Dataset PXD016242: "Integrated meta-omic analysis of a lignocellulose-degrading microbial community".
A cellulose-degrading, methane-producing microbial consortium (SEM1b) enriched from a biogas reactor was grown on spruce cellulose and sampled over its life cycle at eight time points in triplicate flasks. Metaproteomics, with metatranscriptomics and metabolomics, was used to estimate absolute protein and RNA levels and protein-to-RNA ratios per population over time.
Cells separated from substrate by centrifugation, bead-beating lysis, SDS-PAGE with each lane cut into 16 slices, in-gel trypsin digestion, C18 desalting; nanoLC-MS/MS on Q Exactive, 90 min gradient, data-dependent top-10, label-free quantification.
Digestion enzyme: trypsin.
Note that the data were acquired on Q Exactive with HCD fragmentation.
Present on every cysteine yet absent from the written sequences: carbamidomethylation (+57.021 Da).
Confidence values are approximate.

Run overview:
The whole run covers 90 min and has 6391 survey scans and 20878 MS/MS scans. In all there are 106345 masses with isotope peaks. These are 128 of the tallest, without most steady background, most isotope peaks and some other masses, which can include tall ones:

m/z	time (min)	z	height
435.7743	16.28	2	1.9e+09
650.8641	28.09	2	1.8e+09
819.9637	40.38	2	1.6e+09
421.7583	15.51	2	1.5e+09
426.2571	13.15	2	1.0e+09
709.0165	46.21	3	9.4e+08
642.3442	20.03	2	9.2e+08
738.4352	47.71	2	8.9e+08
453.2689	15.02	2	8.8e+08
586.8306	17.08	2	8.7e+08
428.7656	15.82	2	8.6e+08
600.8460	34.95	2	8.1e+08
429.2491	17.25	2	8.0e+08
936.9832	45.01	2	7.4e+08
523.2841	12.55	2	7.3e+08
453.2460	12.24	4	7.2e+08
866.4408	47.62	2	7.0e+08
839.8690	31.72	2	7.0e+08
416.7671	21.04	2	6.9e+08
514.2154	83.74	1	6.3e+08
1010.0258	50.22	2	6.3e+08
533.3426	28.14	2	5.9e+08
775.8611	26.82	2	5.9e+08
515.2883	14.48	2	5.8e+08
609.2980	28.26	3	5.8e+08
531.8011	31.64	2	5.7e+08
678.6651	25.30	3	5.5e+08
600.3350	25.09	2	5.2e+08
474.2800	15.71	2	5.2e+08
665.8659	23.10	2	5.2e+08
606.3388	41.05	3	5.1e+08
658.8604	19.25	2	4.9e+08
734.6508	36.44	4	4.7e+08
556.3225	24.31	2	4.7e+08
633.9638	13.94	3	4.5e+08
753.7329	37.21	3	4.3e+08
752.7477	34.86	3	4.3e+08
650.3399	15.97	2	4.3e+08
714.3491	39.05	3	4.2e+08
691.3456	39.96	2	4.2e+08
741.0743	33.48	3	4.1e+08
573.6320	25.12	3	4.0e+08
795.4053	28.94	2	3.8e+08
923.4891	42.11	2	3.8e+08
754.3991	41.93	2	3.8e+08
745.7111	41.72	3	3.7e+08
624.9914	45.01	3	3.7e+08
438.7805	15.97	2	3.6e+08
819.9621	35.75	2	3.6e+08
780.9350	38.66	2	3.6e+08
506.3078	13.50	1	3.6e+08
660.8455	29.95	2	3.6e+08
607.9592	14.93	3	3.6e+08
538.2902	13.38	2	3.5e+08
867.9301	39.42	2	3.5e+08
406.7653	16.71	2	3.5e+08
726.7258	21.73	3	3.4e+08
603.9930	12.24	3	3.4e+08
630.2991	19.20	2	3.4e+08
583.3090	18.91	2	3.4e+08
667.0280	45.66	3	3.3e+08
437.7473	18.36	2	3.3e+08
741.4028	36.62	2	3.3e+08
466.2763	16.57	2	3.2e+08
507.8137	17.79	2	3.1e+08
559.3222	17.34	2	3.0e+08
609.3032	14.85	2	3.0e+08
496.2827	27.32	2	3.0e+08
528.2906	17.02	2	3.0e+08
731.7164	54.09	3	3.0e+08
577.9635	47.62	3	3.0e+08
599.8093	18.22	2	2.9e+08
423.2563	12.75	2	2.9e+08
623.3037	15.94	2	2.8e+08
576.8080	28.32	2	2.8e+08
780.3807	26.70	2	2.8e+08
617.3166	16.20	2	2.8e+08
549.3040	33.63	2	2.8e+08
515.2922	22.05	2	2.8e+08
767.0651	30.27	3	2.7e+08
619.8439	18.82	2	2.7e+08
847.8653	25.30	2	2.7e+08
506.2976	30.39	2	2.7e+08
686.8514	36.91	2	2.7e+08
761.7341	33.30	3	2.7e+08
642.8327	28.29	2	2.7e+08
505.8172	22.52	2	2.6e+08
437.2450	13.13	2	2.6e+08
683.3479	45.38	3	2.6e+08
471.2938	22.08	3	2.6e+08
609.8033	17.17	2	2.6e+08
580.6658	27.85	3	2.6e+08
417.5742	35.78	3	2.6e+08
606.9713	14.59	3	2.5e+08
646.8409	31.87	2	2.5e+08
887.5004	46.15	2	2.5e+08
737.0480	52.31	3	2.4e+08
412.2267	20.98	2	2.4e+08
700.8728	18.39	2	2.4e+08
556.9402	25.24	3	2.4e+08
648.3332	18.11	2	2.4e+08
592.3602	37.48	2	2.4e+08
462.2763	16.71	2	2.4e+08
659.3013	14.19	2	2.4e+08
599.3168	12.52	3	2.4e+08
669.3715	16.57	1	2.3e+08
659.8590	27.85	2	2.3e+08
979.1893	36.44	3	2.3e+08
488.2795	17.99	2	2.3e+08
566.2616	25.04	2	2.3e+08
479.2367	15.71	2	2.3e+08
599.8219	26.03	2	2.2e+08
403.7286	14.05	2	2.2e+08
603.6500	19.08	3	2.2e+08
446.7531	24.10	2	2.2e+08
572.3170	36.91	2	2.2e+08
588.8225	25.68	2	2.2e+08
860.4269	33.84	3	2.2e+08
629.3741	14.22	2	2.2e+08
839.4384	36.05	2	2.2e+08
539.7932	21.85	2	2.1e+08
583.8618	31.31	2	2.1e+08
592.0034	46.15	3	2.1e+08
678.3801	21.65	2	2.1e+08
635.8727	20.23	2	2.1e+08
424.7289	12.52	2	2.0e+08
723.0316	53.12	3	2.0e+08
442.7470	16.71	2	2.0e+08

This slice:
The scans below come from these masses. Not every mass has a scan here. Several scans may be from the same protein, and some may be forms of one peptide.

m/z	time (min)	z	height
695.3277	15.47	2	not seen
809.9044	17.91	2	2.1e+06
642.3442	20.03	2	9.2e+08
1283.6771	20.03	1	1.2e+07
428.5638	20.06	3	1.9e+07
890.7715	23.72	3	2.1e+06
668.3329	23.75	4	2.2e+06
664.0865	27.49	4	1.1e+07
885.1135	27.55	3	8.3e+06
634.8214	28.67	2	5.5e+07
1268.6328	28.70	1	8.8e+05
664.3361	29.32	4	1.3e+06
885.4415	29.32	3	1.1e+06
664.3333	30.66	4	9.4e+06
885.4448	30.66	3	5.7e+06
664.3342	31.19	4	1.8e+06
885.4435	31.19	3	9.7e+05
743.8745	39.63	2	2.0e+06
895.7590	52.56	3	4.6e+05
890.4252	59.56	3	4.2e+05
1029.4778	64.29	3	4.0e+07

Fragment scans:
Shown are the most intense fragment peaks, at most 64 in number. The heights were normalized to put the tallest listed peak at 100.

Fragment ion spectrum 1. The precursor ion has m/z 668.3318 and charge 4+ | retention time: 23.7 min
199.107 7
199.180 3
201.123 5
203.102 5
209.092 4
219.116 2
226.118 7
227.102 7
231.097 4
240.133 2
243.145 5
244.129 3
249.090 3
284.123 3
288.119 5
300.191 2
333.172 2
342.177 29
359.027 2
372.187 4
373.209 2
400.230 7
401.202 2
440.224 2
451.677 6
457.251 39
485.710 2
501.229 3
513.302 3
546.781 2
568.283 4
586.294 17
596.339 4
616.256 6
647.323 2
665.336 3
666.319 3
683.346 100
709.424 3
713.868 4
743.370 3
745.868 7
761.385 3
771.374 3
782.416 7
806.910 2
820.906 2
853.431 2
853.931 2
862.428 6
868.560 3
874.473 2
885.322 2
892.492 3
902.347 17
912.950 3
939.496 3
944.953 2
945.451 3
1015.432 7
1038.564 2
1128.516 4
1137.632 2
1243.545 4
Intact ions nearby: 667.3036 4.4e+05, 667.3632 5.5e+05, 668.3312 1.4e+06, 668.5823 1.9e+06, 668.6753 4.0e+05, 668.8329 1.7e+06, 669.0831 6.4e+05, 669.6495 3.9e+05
Assigned peaks:
199.107 → int PE-CO
201.123 → int VT
209.092 → int PE-H2O
226.118 → b2-NH3
227.102 → int PE
243.145 → b2
244.129 → int DK
249.090 → int TM[Oxidation]
284.123 → int PEG
333.172 → y7-H2O^2
342.177 → y7^2
372.187 → b3
400.230 → y4
440.224 → y5-NH3
451.677 → b8^2
457.251 → y5
501.229 → b4
568.283 → y6-H2O
586.294 → y6
616.256 → b5
665.336 → y7-H2O
666.319 → y7-NH3
683.346 → y7
771.374 → b14^2
782.416 → y8
820.906 → b15^2
862.428 → b16-H2O^2
885.322 → b8-NH3
902.347 → b8
944.953 → b17^2
945.451 → b17^2 isotope
1015.432 → b9
1128.516 → b10
1243.545 → b11
Suggested sequence: NKEEN[Deamidated]GNDLIDKIGVTM[Oxidation]VPEGPAGR
Est. probability: 98%
Protein: Extracellular solute-binding protein family 1 (Cthe_1020, A3DE73, Acetivibrio thermocellus)

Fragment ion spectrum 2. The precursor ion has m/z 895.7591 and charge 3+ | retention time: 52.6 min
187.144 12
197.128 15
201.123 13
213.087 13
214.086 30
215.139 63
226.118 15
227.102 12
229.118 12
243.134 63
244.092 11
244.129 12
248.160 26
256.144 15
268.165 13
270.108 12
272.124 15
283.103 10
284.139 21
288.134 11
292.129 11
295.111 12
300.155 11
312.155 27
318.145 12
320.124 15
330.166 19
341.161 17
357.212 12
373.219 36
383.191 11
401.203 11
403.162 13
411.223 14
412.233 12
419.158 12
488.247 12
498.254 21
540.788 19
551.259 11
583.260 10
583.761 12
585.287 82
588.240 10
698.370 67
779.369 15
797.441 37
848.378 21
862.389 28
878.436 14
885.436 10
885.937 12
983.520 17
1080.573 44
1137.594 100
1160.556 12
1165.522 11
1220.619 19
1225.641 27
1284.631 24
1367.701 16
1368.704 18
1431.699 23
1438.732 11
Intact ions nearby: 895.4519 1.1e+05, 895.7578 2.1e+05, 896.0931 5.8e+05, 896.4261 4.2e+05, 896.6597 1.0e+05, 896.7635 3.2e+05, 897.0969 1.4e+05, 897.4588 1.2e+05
Assigned peaks:
201.123 → int IS
215.139 → a2
226.118 → int ATA-H2O
243.134 → b2
244.092 → int DGA
244.129 → int ATA
248.160 → y2
284.139 → y5-H2O^2
292.129 → int GAY
295.111 → int FM[Oxidation]
312.155 → b3-H2O
320.124 → int FGD
330.166 → b3
341.161 → int GPW
383.191 → b4-H2O
401.203 → b4
411.223 → y3
498.254 → y4
540.788 → y9^2
585.287 → y5
698.370 → y6
797.441 → y7
848.378 → b9
983.520 → y8
1080.573 → y9
1137.594 → y10
1165.522 → b12-H2O
1284.631 → y11
1367.701 → y12-CH4SO
1368.704 → y12-CH4SO isotope
1431.699 → y12
1438.732 → y13-CH4SO
Suggested sequence: IESAFGDGAYATAFM[Oxidation]GPWVISSYTK
Est. probability: 99%
Protein: Extracellular solute-binding protein family 1 (Cthe_1020, A3DE73, Acetivibrio thermocellus)

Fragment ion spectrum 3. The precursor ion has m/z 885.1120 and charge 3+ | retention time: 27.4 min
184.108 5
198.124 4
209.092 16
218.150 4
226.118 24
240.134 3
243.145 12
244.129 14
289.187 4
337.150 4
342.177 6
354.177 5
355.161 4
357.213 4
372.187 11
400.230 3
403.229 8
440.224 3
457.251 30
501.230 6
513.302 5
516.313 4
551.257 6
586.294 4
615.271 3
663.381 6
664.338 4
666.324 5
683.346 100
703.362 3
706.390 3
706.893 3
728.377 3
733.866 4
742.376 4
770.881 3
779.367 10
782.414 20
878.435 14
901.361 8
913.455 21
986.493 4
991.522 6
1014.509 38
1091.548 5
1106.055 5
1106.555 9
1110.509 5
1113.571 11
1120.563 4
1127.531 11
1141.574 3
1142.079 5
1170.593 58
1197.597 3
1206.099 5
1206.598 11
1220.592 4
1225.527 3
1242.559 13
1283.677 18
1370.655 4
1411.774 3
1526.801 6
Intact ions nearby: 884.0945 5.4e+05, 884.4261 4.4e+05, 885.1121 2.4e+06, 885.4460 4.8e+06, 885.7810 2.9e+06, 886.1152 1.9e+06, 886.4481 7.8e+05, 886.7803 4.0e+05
Compared with scan 1, this peptide measures about 16.98 Da lighter. The peaks in common include that scan's b3, b4, y4, y5, y6, y7, y7^2 and y8.
Assigned peaks:
226.118 → b2-NH3
243.145 → b2
244.129 → int DK
342.177 → y7^2
354.177 → b3-H2O
355.161 → b3-NH3
357.213 → int IDK
372.187 → b3
400.230 → y4
440.224 → y5-NH3
457.251 → y5
501.230 → b4
586.294 → y6
615.271 → b5
666.324 → y7-NH3
683.346 → y7
706.390 → y14^2
706.893 → y14^2 isotope
733.866 → b13-NH3^2
742.376 → b13^2
770.881 → b14^2
782.414 → y8
901.361 → b8
913.455 → y9
991.522 → y19^2
1014.509 → y10
1110.509 → b10-NH3
1113.571 → y11
1127.531 → b10
1141.574 → y22^2
1142.079 → y22^2 isotope
1170.593 → y12
1206.099 → y23^2
1206.598 → y23^2 isotope
1225.527 → b11-NH3
1242.559 → b11
1283.677 → y13
1370.655 → b12
1411.774 → y14
1526.801 → y15
Suggested sequence: NKEENGNDLIDKIGVTMVPEGPAGR
Est. probability: 99%
Protein: Extracellular solute-binding protein family 1 (Cthe_1020, A3DE73, Acetivibrio thermocellus)

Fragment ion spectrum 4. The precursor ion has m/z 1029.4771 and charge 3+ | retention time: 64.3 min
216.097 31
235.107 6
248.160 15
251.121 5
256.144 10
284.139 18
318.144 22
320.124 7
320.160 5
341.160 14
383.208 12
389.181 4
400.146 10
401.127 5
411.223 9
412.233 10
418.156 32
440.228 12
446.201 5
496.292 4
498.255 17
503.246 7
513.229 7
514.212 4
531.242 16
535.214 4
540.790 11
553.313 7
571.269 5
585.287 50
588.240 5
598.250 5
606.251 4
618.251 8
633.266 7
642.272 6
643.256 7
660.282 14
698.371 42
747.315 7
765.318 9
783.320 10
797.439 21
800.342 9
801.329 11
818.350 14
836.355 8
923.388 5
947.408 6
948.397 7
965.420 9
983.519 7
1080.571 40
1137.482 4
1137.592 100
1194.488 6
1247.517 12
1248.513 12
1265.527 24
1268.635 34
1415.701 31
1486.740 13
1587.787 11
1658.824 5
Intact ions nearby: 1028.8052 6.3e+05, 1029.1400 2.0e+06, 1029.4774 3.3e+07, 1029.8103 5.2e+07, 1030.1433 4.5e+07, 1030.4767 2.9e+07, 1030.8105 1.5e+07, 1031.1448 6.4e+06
Against scan 2, this peptide measures about 401.15 Da heavier. Shared peaks include scan 2's y4, y5, y6, y7, y8, y9, y9^2 and y10.
Assigned peaks:
216.097 → b2
235.107 → int AY
248.160 → y2
284.139 → y5-H2O^2
320.124 → int FGD
320.160 → int TAF
341.160 → int GPW
383.208 → int PWV
400.146 → b4-H2O
401.127 → b4-NH3
411.223 → y3
418.156 → b4
440.228 → int GPWV
496.292 → int PWVI
498.255 → y4
503.246 → a5
513.229 → b5-H2O
514.212 → b5-NH3
531.242 → b5
540.790 → y9^2
585.287 → y5
642.272 → b6-H2O
643.256 → b6-NH3
660.282 → b6
698.371 → y6
747.315 → b7
797.439 → y7
800.342 → b8-H2O
801.329 → b8-NH3
818.350 → b8
947.408 → b9-H2O
948.397 → b9-NH3
965.420 → b9
983.519 → y8
1080.571 → y9
1137.592 → y10
1194.488 → b12
1247.517 → b13-H2O
1248.513 → b13-H2O isotope
1265.527 → b13
1268.635 → y11
1415.701 → y12
1486.740 → y13
1587.787 → y14
1658.824 → y15
Suggested sequence: NTSDIESAFGDGAYATAFMGPWVISSYTK
Est. probability: 99%
Protein: Extracellular solute-binding protein family 1 (Cthe_1020, A3DE73, Acetivibrio thermocellus)

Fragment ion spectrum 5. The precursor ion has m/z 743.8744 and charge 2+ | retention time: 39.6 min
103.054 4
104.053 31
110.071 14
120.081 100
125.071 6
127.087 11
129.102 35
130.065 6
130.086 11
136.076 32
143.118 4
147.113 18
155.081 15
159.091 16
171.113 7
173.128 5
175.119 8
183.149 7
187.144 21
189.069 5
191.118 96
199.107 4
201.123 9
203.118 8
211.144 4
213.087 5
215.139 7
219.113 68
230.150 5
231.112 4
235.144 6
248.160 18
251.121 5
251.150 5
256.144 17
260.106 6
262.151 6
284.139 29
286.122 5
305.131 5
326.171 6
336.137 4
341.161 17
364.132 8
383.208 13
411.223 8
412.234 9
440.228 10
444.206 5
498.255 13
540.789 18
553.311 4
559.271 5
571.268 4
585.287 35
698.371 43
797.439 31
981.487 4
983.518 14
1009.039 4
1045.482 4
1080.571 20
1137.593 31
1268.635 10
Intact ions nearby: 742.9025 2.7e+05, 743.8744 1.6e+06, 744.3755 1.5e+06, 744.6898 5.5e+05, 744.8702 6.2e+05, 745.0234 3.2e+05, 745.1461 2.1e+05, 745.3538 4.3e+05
Against scan 4, the neutral mass is about 1599.68 Da lighter. The peaks in common include that scan's y5, y6, y7, y8, y9, y9^2, y10 and y11.
Assigned peaks:
104.053 → immonium M
120.081 → immonium F
127.087 → int GP-CO
129.102 → y1-H2O
130.086 → y1-NH3
136.076 → immonium Y
147.113 → y1
155.081 → int GP
159.091 → immonium W
173.128 → int IS-CO
189.069 → int MG
191.118 → a2
201.123 → int IS
219.113 → b2
230.150 → y2-H2O
248.160 → y2
256.144 → int PW-CO
284.139 → int PW
286.122 → int MGP
336.137 → int FMG
341.161 → int GPW
383.208 → int PWV
411.223 → y3
440.228 → int GPWV
498.255 → y4
540.789 → y9^2
585.287 → y5
698.371 → y6
797.439 → y7
983.518 → y8
1080.571 → y9
1137.593 → y10
1268.635 → y11
Suggested sequence: AFMGPWVISSYTK
Est. probability: 99%
Protein: Extracellular solute-binding protein family 1 (Cthe_1020, A3DE73, Acetivibrio thermocellus)

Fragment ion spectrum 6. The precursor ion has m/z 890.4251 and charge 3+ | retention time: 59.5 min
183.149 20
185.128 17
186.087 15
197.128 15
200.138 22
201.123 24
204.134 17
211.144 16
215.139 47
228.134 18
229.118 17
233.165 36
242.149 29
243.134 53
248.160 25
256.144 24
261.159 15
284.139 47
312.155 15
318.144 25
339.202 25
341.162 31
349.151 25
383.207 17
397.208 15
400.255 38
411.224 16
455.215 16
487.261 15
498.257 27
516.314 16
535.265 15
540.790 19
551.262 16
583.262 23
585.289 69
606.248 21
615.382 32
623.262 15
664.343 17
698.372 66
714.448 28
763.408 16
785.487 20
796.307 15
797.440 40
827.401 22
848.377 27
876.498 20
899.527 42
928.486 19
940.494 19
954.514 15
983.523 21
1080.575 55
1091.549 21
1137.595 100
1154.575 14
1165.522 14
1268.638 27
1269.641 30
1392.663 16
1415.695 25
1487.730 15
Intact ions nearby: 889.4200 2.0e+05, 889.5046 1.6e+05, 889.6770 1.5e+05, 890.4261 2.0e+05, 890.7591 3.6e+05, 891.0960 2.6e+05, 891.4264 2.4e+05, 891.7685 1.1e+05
Compared with scan 2, this peptide measures about 16.00 Da lighter. Recurring here: that scan's y4, y5, y6, y7, y8, y9, y9^2 and y10. Shifted by that mass: scan 2's y11 to 1268.638, y12 to 1415.695.
Assigned peaks:
201.123 → int IS
215.139 → a2
243.134 → b2
248.160 → y2
284.139 → y5-H2O^2
312.155 → b3-H2O
341.162 → int GPW
383.207 → int PWV
411.224 → y3
498.257 → y4
540.790 → y9^2
585.289 → y5
698.372 → y6
797.440 → y7
848.377 → b9
983.523 → y8
1080.575 → y9
1137.595 → y10
1165.522 → b12-H2O
1268.638 → y11
1269.641 → y11 isotope
1415.695 → y12
Suggested sequence: IESAFGDGAYATAFMGPWVISSYTK
Est. probability: 99%
Protein: Extracellular solute-binding protein family 1 (Cthe_1020, A3DE73, Acetivibrio thermocellus)

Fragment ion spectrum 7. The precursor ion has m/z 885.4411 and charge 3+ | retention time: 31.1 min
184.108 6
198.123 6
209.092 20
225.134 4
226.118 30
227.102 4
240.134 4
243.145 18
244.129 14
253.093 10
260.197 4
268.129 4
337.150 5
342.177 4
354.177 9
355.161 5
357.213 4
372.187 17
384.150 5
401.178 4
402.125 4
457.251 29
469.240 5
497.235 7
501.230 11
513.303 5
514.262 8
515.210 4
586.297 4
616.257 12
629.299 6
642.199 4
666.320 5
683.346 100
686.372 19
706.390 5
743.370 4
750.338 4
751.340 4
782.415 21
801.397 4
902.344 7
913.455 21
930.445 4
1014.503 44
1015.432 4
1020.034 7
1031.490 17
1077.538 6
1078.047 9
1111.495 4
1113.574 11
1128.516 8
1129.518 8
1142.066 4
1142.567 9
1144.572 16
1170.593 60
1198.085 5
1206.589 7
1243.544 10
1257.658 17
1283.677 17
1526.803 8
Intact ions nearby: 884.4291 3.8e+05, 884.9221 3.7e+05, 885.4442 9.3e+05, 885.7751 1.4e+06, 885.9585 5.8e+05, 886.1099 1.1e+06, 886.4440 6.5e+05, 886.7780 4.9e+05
Relative to scan 3, this peptide measures about 0.99 Da heavier. The peaks in common include scan 3's y8, y9, y10, y11, y12, y13, y14^2 and y15. Moved by the same mass, divided by the ion's charge: that scan's b5 to 616.257, b8 to 902.344, b10 to 1128.516, b11 to 1243.544, y22^2 to 1142.066.
Assigned peaks:
209.092 → int PE-H2O
225.134 → b2-H2O
226.118 → b2-NH3
227.102 → int PE
243.145 → b2
244.129 → int DK
342.177 → y7^2
354.177 → b3-H2O
355.161 → b3-NH3
357.213 → int IDK
372.187 → b3
402.125 → int N[Deamidated]GND
457.251 → y5
501.230 → b4
586.297 → y6
616.257 → b5
666.320 → y7-NH3
683.346 → y7
706.390 → y14^2
782.415 → y8
902.344 → b8
913.455 → y9
1014.503 → y10
1015.432 → b9
1020.034 → y20^2
1077.538 → y21^2
1078.047 → y21^2 isotope
1111.495 → b10-NH3
1113.574 → y11
1128.516 → b10
1129.518 → b10 isotope
1142.066 → y22^2
1142.567 → y22^2 isotope
1170.593 → y12
1198.085 → y23-NH3^2
1206.589 → y23^2
1243.544 → b11
1283.677 → y13
1526.803 → y15
Suggested sequence: NKEEN[Deamidated]GNDLIDKIGVTMVPEGPAGR
Est. probability: 99%
Protein: Extracellular solute-binding protein family 1 (Cthe_1020, A3DE73, Acetivibrio thermocellus)

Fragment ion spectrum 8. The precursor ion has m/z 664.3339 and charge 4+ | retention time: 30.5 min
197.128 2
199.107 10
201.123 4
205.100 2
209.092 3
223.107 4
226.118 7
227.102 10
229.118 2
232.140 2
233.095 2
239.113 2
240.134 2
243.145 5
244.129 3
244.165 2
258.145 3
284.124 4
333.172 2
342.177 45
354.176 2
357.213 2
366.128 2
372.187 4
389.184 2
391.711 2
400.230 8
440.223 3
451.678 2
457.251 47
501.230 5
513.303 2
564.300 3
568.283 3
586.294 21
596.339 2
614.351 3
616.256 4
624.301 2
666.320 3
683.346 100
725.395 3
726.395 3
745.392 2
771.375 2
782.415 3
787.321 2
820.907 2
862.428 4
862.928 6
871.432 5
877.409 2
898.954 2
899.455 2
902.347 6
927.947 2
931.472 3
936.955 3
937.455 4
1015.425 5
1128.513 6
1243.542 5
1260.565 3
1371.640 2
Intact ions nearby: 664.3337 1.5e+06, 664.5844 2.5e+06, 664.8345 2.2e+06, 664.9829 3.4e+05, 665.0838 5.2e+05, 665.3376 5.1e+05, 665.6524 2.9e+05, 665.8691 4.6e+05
The same neutral mass as scan 7, in a different charge state. The peaks in common include scan 7's b9, b10, b11, y5, y6, y7, y7^2 and y8.
Assigned peaks:
197.128 → int VP
199.107 → int PE-CO
201.123 → int VT
205.100 → int TM-CO
209.092 → int PE-H2O
226.118 → b2-NH3
227.102 → int PE
229.118 → int DL
232.140 → y2
233.095 → int TM
240.134 → int KE-H2O
243.145 → b2
244.129 → int DK
258.145 → int KE
284.124 → int PEG
333.172 → y7-H2O^2
342.177 → y7^2
354.176 → b3-H2O
357.213 → int IDK
372.187 → b3
389.184 → int GVTM
391.711 → y8^2
400.230 → y4
440.223 → y5-NH3
451.678 → b8^2
457.251 → y5
501.230 → b4
568.283 → y6-H2O
586.294 → y6
616.256 → b5
666.320 → y7-NH3
683.346 → y7
771.375 → b14^2
782.415 → y8
787.321 → b7
820.907 → b15^2
862.428 → b16-H2O^2
862.928 → b16-H2O^2 isotope
871.432 → b16^2
902.347 → b8
927.947 → b17-H2O^2
936.955 → b17^2
937.455 → b17^2 isotope
1015.425 → b9
1128.513 → b10
1243.542 → b11
1371.640 → b12
Suggested sequence: NKEEN[Deamidated]GNDLIDKIGVTMVPEGPAGR
Est. probability: 98%
Protein: Extracellular solute-binding protein family 1 (Cthe_1020, A3DE73, Acetivibrio thermocellus)

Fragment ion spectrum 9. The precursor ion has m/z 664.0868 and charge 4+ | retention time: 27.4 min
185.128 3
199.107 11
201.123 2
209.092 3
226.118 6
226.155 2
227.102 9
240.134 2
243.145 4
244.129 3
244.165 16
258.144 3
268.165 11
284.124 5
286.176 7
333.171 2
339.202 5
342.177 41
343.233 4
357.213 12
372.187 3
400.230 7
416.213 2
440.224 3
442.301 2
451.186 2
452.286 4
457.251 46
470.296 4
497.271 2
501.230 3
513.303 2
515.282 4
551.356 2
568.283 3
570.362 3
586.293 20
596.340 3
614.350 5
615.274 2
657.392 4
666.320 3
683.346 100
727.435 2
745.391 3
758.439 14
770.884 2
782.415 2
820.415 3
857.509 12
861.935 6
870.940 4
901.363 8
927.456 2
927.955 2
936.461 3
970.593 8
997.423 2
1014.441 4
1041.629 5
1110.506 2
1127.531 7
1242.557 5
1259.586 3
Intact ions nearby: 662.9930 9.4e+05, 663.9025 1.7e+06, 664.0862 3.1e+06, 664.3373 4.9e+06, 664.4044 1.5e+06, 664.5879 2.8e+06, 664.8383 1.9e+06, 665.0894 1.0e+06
Same neutral mass as scan 3, at another charge and at about the same time. The peaks in common include that scan's b11, b14^2, y4, y5, y6, y7, y7^2 and y8.
Assigned peaks:
199.107 → int PE-CO
201.123 → int VT
209.092 → int PE-H2O
226.118 → b2-NH3
227.102 → int PE
240.134 → int KE-H2O
243.145 → b2
244.129 → int DK
258.144 → int KE
284.124 → int PEG
333.171 → y7-H2O^2
342.177 → y7^2
357.213 → int IDK
372.187 → b3
400.230 → y4
440.224 → y5-NH3
451.186 → b8^2
457.251 → y5
470.296 → int LIDK
501.230 → b4
568.283 → y6-H2O
586.293 → y6
615.274 → b5
666.320 → y7-NH3
683.346 → y7
770.884 → b14^2
782.415 → y8
820.415 → b15^2
861.935 → b16-H2O^2
870.940 → b16^2
901.363 → b8
927.456 → b17-H2O^2
927.955 → b17-NH3^2
936.461 → b17^2
997.423 → b9-NH3
1014.441 → b9
1110.506 → b10-NH3
1127.531 → b10
1242.557 → b11
Suggested sequence: NKEENGNDLIDKIGVTMVPEGPAGR
Est. probability: 99%
Protein: Extracellular solute-binding protein family 1 (Cthe_1020, A3DE73, Acetivibrio thermocellus)

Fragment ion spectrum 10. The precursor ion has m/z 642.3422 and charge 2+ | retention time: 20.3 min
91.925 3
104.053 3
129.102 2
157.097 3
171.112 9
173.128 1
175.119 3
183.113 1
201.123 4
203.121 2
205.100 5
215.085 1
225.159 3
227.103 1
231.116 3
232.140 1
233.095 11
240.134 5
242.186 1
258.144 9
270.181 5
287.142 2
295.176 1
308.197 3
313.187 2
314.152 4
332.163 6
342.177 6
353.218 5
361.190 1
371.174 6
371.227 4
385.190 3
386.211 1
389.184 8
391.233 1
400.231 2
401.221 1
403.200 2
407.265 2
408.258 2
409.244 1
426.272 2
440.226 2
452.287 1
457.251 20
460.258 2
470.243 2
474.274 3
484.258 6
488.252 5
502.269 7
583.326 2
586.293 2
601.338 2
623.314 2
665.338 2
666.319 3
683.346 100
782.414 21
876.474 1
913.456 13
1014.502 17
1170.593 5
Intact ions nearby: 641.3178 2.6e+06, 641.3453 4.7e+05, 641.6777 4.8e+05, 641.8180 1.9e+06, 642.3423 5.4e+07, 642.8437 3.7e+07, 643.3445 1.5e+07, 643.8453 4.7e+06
Compared with scan 3, the neutral mass is about 1369.64 Da lighter. Recurring here: scan 3's y5, y6, y7, y7^2, y8, y9, y10 and y12.
Assigned peaks:
104.053 → immonium M
129.102 → int GV-CO
157.097 → int GV
171.112 → b2
173.128 → int VT-CO
175.119 → y1
183.113 → int VT-H2O
201.123 → int VT
203.121 → int MV-CO
205.100 → int TM-CO
215.085 → int TM-H2O
227.103 → int PE
231.116 → int MV
232.140 → y2
233.095 → int TM
240.134 → int GVT-H2O
242.186 → a3
258.144 → int GVT
270.181 → b3
314.152 → int VTM-H2O
332.163 → int VTM
342.177 → y7^2
353.218 → b4-H2O
371.227 → b4
389.184 → int GVTM
400.231 → y4
440.226 → y5-NH3
457.251 → y5
474.274 → a5
484.258 → b5-H2O
502.269 → b5
583.326 → b6-H2O
586.293 → y6
601.338 → b6
665.338 → y7-H2O
666.319 → y7-NH3
683.346 → y7
782.414 → y8
913.456 → y9
1014.502 → y10
1170.593 → y12
Suggested sequence: IGVTMVPEGPAGR
Est. probability: 99%
Protein: Extracellular solute-binding protein family 1 (Cthe_1020, A3DE73, Acetivibrio thermocellus)

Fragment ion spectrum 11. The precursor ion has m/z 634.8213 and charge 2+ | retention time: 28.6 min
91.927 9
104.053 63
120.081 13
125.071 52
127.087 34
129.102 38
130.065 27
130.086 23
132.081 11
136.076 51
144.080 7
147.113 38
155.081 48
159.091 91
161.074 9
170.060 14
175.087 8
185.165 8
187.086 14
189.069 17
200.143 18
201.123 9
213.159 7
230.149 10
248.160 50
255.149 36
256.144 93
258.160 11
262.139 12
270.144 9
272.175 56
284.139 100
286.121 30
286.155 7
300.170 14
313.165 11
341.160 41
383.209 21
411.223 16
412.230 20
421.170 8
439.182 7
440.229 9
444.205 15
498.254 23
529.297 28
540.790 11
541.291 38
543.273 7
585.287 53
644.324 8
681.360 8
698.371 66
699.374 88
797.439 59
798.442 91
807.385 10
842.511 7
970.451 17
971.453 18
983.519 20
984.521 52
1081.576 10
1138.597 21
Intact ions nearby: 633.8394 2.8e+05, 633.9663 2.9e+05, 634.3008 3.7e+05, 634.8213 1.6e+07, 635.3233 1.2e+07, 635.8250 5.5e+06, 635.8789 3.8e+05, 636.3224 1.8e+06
Relative to scan 5, this peptide measures about 218.11 Da lighter. Shared peaks include scan 5's y2, y3, y4, y5, y6, y7, y8 and y9^2.
Assigned peaks:
104.053 → immonium M
127.087 → int GP-CO
129.102 → y1-H2O
130.086 → y1-NH3
136.076 → immonium Y
147.113 → y1
155.081 → int GP
159.091 → immonium W
161.074 → a2
185.165 → int VI-CO
189.069 → b2
201.123 → int IS
213.159 → int VI
230.149 → y2-H2O
248.160 → y2
258.160 → int WV-CO
284.139 → y5-H2O^2
286.121 → b3
286.155 → int WV
341.160 → int GPW
383.209 → int PWV
411.223 → y3
439.182 → int SSYT
440.229 → int GPWV
498.254 → y4
540.790 → y9^2
585.287 → y5
698.371 → y6
797.439 → y7
983.519 → y8
Suggested sequence: MGPWVISSYTK
Est. probability: 99%
Protein: Extracellular solute-binding protein family 1 (Cthe_1020, A3DE73, Acetivibrio thermocellus)

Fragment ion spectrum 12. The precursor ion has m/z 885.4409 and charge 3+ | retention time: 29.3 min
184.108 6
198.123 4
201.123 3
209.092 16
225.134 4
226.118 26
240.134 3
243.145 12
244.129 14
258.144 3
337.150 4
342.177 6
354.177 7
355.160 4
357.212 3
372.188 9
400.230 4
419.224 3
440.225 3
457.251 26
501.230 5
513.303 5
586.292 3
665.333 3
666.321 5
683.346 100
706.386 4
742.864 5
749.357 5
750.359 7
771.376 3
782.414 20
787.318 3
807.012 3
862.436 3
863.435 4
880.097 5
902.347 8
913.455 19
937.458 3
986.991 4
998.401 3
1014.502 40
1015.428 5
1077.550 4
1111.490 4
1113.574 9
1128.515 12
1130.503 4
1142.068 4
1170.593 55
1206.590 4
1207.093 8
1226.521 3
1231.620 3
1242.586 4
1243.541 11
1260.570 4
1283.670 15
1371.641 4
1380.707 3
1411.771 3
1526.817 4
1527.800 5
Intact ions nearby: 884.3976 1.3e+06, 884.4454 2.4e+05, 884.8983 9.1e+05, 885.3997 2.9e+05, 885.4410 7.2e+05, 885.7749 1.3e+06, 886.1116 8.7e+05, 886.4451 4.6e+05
The same precursor as scan 7, but 2 min earlier. Shared peaks include scan 7's y10, y11, y12, y13, y14^2, y21^2, y22^2 and y23^2.
Assigned peaks:
201.123 → int VT
225.134 → b2-H2O
226.118 → b2-NH3
240.134 → int KE-H2O
243.145 → b2
244.129 → int DK
258.144 → int KE
342.177 → y7^2
354.177 → b3-H2O
355.160 → b3-NH3
357.212 → int IDK
372.188 → b3
400.230 → y4
440.225 → y5-NH3
457.251 → y5
501.230 → b4
586.292 → y6
665.333 → y7-H2O
666.321 → y7-NH3
683.346 → y7
706.386 → y14^2
742.864 → b13^2
771.376 → b14^2
782.414 → y8
787.318 → b7
862.436 → b16-H2O^2
902.347 → b8
913.455 → y9
998.401 → b9-NH3
1014.502 → y10
1015.428 → b9
1077.550 → y21^2
1111.490 → b10-NH3
1113.574 → y11
1128.515 → b10
1142.068 → y22^2
1170.593 → y12
1206.590 → y23^2
1207.093 → y23^2 isotope
1226.521 → b11-NH3
1243.541 → b11
1283.670 → y13
1371.641 → b12
1411.771 → y14
Suggested sequence: NKEEN[Deamidated]GNDLIDKIGVTMVPEGPAGR
Est. probability: 75%
Lower-ranked matches: NKEENGN[Deamidated]DLIDKIGVTMVPEGPAGR (prob. 20%)
The fragments leave the site open.
Protein: Extracellular solute-binding protein family 1 (Cthe_1020, A3DE73, Acetivibrio thermocellus)

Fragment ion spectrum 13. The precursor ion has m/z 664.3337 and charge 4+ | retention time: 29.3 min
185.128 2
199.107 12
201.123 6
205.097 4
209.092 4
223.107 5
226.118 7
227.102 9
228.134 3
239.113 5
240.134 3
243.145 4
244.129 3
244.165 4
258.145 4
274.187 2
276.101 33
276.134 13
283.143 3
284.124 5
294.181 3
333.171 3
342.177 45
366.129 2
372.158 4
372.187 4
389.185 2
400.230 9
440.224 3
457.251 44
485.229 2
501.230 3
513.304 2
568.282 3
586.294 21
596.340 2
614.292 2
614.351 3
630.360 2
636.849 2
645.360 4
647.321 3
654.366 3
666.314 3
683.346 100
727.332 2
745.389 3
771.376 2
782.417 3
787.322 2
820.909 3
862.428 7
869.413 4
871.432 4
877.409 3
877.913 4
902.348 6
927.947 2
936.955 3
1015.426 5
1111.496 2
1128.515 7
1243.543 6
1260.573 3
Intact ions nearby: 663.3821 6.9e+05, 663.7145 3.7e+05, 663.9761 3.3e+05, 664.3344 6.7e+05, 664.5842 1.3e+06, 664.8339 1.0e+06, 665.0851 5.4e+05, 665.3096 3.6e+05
The same precursor as scan 8. Shared peaks include scan 8's b16^2, b17^2, y4, y5, y6, y7, y7^2 and y8.
Assigned peaks:
199.107 → int PE-CO
201.123 → int VT
209.092 → int PE-H2O
226.118 → b2-NH3
227.102 → int PE
240.134 → int KE-H2O
243.145 → b2
244.129 → int DK
258.145 → int KE
284.124 → int PEG
333.171 → y7-H2O^2
342.177 → y7^2
372.187 → b3
389.185 → int GVTM
400.230 → y4
440.224 → y5-NH3
457.251 → y5
501.230 → b4
568.282 → y6-H2O
586.294 → y6
666.314 → y7-NH3
683.346 → y7
771.376 → b14^2
782.417 → y8
787.322 → b7
820.909 → b15^2
862.428 → b16-H2O^2
871.432 → b16^2
902.348 → b8
927.947 → b17-H2O^2
936.955 → b17^2
1015.426 → b9
1111.496 → b10-NH3
1128.515 → b10
1243.543 → b11
Suggested sequence: NKEEN[Deamidated]GNDLIDKIGVTMVPEGPAGR
Est. probability: 80%
Lower-ranked matches: NKEENGN[Deamidated]DLIDKIGVTMVPEGPAGR (prob. 20%)
The fragments leave the site open.
Protein: Extracellular solute-binding protein family 1 (Cthe_1020, A3DE73, Acetivibrio thermocellus)

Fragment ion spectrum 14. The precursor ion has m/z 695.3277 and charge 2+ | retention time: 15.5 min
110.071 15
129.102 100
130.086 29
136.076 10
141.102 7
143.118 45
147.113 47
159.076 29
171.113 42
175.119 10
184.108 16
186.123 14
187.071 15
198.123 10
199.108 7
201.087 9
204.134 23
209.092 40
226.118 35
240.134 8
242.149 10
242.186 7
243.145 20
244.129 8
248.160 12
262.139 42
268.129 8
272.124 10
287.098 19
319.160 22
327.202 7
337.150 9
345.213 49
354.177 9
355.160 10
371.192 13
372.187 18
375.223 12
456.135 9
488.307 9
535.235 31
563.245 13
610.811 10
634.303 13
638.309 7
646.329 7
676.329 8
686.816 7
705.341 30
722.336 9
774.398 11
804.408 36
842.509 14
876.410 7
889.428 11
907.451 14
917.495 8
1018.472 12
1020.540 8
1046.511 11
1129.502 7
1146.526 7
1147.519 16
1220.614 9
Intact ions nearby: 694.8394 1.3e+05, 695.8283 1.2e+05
Compared with scan 7, the neutral mass is about 1264.66 Da lighter. Recurring here: scan 7's b2 and b3. Shifted by that mass: scan 7's y15 to 262.139 (y2 here).
Assigned peaks:
129.102 → y1-H2O
130.086 → y1-NH3
147.113 → y1
226.118 → b2-NH3
243.145 → b2
244.129 → y2-H2O
262.139 → y2
287.098 → int N[Deamidated]GN
354.177 → b3-H2O
355.160 → b3-NH3
372.187 → b3
375.223 → y3
488.307 → y4
638.309 → y11^2
686.816 → prec-NH3^2
774.398 → y7
889.428 → y8
1018.472 → y9
1129.502 → y10-H2O
1147.519 → y10
Suggested sequence: NKEEN[Deamidated]GNDLIDK
Est. probability: 95%
Protein: Extracellular solute-binding protein family 1 (Cthe_1020, A3DE73, Acetivibrio thermocellus)

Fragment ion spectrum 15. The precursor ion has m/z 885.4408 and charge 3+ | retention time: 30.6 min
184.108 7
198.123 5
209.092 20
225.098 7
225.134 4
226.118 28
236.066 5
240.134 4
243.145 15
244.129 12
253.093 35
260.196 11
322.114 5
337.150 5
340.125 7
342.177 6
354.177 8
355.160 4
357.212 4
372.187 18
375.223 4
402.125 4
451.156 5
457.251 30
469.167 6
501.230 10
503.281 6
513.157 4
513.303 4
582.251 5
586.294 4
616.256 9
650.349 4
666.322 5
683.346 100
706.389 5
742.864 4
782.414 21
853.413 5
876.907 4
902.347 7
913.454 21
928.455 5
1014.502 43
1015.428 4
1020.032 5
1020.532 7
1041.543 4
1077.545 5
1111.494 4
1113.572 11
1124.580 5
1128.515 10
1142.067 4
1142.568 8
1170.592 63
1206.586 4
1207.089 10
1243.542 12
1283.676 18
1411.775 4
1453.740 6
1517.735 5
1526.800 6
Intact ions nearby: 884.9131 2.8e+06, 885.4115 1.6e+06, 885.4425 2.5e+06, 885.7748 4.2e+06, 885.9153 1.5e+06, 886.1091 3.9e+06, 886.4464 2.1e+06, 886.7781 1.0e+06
The same precursor as scan 7. The peaks in common include that scan's y12, y13, y14^2, y15, y20^2, y21^2, y22^2 and y23^2.
Assigned peaks:
225.134 → b2-H2O
226.118 → b2-NH3
243.145 → b2
244.129 → int DK
342.177 → y7^2
354.177 → b3-H2O
355.160 → b3-NH3
357.212 → int IDK
372.187 → b3
402.125 → int N[Deamidated]GND
457.251 → y5
501.230 → b4
586.294 → y6
616.256 → b5
666.322 → y7-NH3
683.346 → y7
706.389 → y14^2
742.864 → b13^2
782.414 → y8
902.347 → b8
913.454 → y9
1014.502 → y10
1015.428 → b9
1020.032 → y20^2
1020.532 → y20^2 isotope
1077.545 → y21^2
1111.494 → b10-NH3
1113.572 → y11
1128.515 → b10
1142.067 → y22^2
1142.568 → y22^2 isotope
1170.592 → y12
1206.586 → y23^2
1207.089 → y23^2 isotope
1243.542 → b11
1283.676 → y13
1411.775 → y14
1526.800 → y15
Suggested sequence: NKEEN[Deamidated]GNDLIDKIGVTMVPEGPAGR
Est. probability: 98%
Protein: Extracellular solute-binding protein family 1 (Cthe_1020, A3DE73, Acetivibrio thermocellus)

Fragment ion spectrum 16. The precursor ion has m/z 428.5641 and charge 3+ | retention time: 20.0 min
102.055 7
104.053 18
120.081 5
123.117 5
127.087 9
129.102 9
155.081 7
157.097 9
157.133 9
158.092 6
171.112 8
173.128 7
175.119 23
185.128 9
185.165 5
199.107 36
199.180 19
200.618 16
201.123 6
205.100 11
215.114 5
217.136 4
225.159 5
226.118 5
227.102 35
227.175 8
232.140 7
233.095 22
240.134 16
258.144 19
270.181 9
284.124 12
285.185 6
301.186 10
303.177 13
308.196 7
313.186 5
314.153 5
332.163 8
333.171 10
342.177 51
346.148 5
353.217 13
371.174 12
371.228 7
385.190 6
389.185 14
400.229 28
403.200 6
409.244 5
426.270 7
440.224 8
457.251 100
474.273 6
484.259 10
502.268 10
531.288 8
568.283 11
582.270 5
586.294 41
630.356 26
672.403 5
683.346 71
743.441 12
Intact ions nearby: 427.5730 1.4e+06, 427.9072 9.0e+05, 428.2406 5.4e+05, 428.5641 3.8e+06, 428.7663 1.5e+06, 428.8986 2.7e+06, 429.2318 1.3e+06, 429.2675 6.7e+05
The same neutral mass as scan 10, in a different charge state and at about the same time. Recurring here: scan 10's b5, y1, y2, y4, y5, y6, y7 and y7^2.
Assigned peaks:
102.055 → immonium E
104.053 → immonium M
127.087 → int GP-CO
129.102 → int GV-CO
155.081 → int GP
157.097 → int GV
158.092 → y1-NH3
171.112 → b2
173.128 → int VT-CO
175.119 → y1
199.107 → int PE-CO
200.618 → y4^2
201.123 → int VT
205.100 → int TM-CO
215.114 → y2-NH3
226.118 → int GPA
227.102 → int PE
232.140 → y2
233.095 → int TM
240.134 → int GVT-H2O
258.144 → int GVT
270.181 → b3
284.124 → int PEG
303.177 → y3
314.153 → int VTM-H2O
332.163 → int VTM
333.171 → y7-H2O^2
342.177 → y7^2
353.217 → b4-H2O
371.228 → b4
389.185 → int GVTM
400.229 → y4
440.224 → y5-NH3
457.251 → y5
474.273 → a5
484.259 → b5-H2O
502.268 → b5
568.283 → y6-H2O
586.294 → y6
683.346 → y7
Suggested sequence: IGVTMVPEGPAGR
Est. probability: 99%
Protein: Extracellular solute-binding protein family 1 (Cthe_1020, A3DE73, Acetivibrio thermocellus)

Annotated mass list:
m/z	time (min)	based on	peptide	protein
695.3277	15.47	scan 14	NKEEN[Deamidated]GNDLIDK	Extracellular solute-binding protein family 1 (A3DE73)
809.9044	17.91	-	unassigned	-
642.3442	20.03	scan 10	IGVTMVPEGPAGR	Extracellular solute-binding protein family 1 (A3DE73)
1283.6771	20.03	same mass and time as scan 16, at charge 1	IGVTMVPEGPAGR	Extracellular solute-binding protein family 1 (A3DE73)
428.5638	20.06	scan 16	IGVTMVPEGPAGR	Extracellular solute-binding protein family 1 (A3DE73)
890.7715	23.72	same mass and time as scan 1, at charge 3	NKEEN[Deamidated]GNDLIDKIGVTM[Oxidation]VPEGPAGR	Extracellular solute-binding protein family 1 (A3DE73)
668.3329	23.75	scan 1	NKEEN[Deamidated]GNDLIDKIGVTM[Oxidation]VPEGPAGR	Extracellular solute-binding protein family 1 (A3DE73)
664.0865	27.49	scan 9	NKEENGNDLIDKIGVTMVPEGPAGR	Extracellular solute-binding protein family 1 (A3DE73)
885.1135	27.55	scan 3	NKEENGNDLIDKIGVTMVPEGPAGR	Extracellular solute-binding protein family 1 (A3DE73)
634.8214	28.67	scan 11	MGPWVISSYTK	Extracellular solute-binding protein family 1 (A3DE73)
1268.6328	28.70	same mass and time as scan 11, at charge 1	MGPWVISSYTK	Extracellular solute-binding protein family 1 (A3DE73)
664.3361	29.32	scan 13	NKEEN[Deamidated]GNDLIDKIGVTMVPEGPAGR (site uncertain)	Extracellular solute-binding protein family 1 (A3DE73)
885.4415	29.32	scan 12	NKEEN[Deamidated]GNDLIDKIGVTMVPEGPAGR (site uncertain)	Extracellular solute-binding protein family 1 (A3DE73)
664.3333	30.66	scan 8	NKEEN[Deamidated]GNDLIDKIGVTMVPEGPAGR	Extracellular solute-binding protein family 1 (A3DE73)
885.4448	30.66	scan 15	NKEEN[Deamidated]GNDLIDKIGVTMVPEGPAGR	Extracellular solute-binding protein family 1 (A3DE73)
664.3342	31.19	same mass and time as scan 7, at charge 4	NKEEN[Deamidated]GNDLIDKIGVTMVPEGPAGR	Extracellular solute-binding protein family 1 (A3DE73)
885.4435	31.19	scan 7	NKEEN[Deamidated]GNDLIDKIGVTMVPEGPAGR	Extracellular solute-binding protein family 1 (A3DE73)
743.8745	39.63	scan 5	AFMGPWVISSYTK	Extracellular solute-binding protein family 1 (A3DE73)
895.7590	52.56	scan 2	IESAFGDGAYATAFM[Oxidation]GPWVISSYTK	Extracellular solute-binding protein family 1 (A3DE73)
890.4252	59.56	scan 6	IESAFGDGAYATAFMGPWVISSYTK	Extracellular solute-binding protein family 1 (A3DE73)
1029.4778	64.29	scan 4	NTSDIESAFGDGAYATAFMGPWVISSYTK	Extracellular solute-binding protein family 1 (A3DE73)

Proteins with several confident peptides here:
- Scans 1, 2, 3, 4, 5, 6, 7, 8, 9, 10, 11, 12, 13, 14, 15 and 16: 7 peptides of Extracellular solute-binding protein family 1 (Cthe_1020, A3DE73, Acetivibrio thermocellus). These scans cover residues 275-328 of its 459 residues.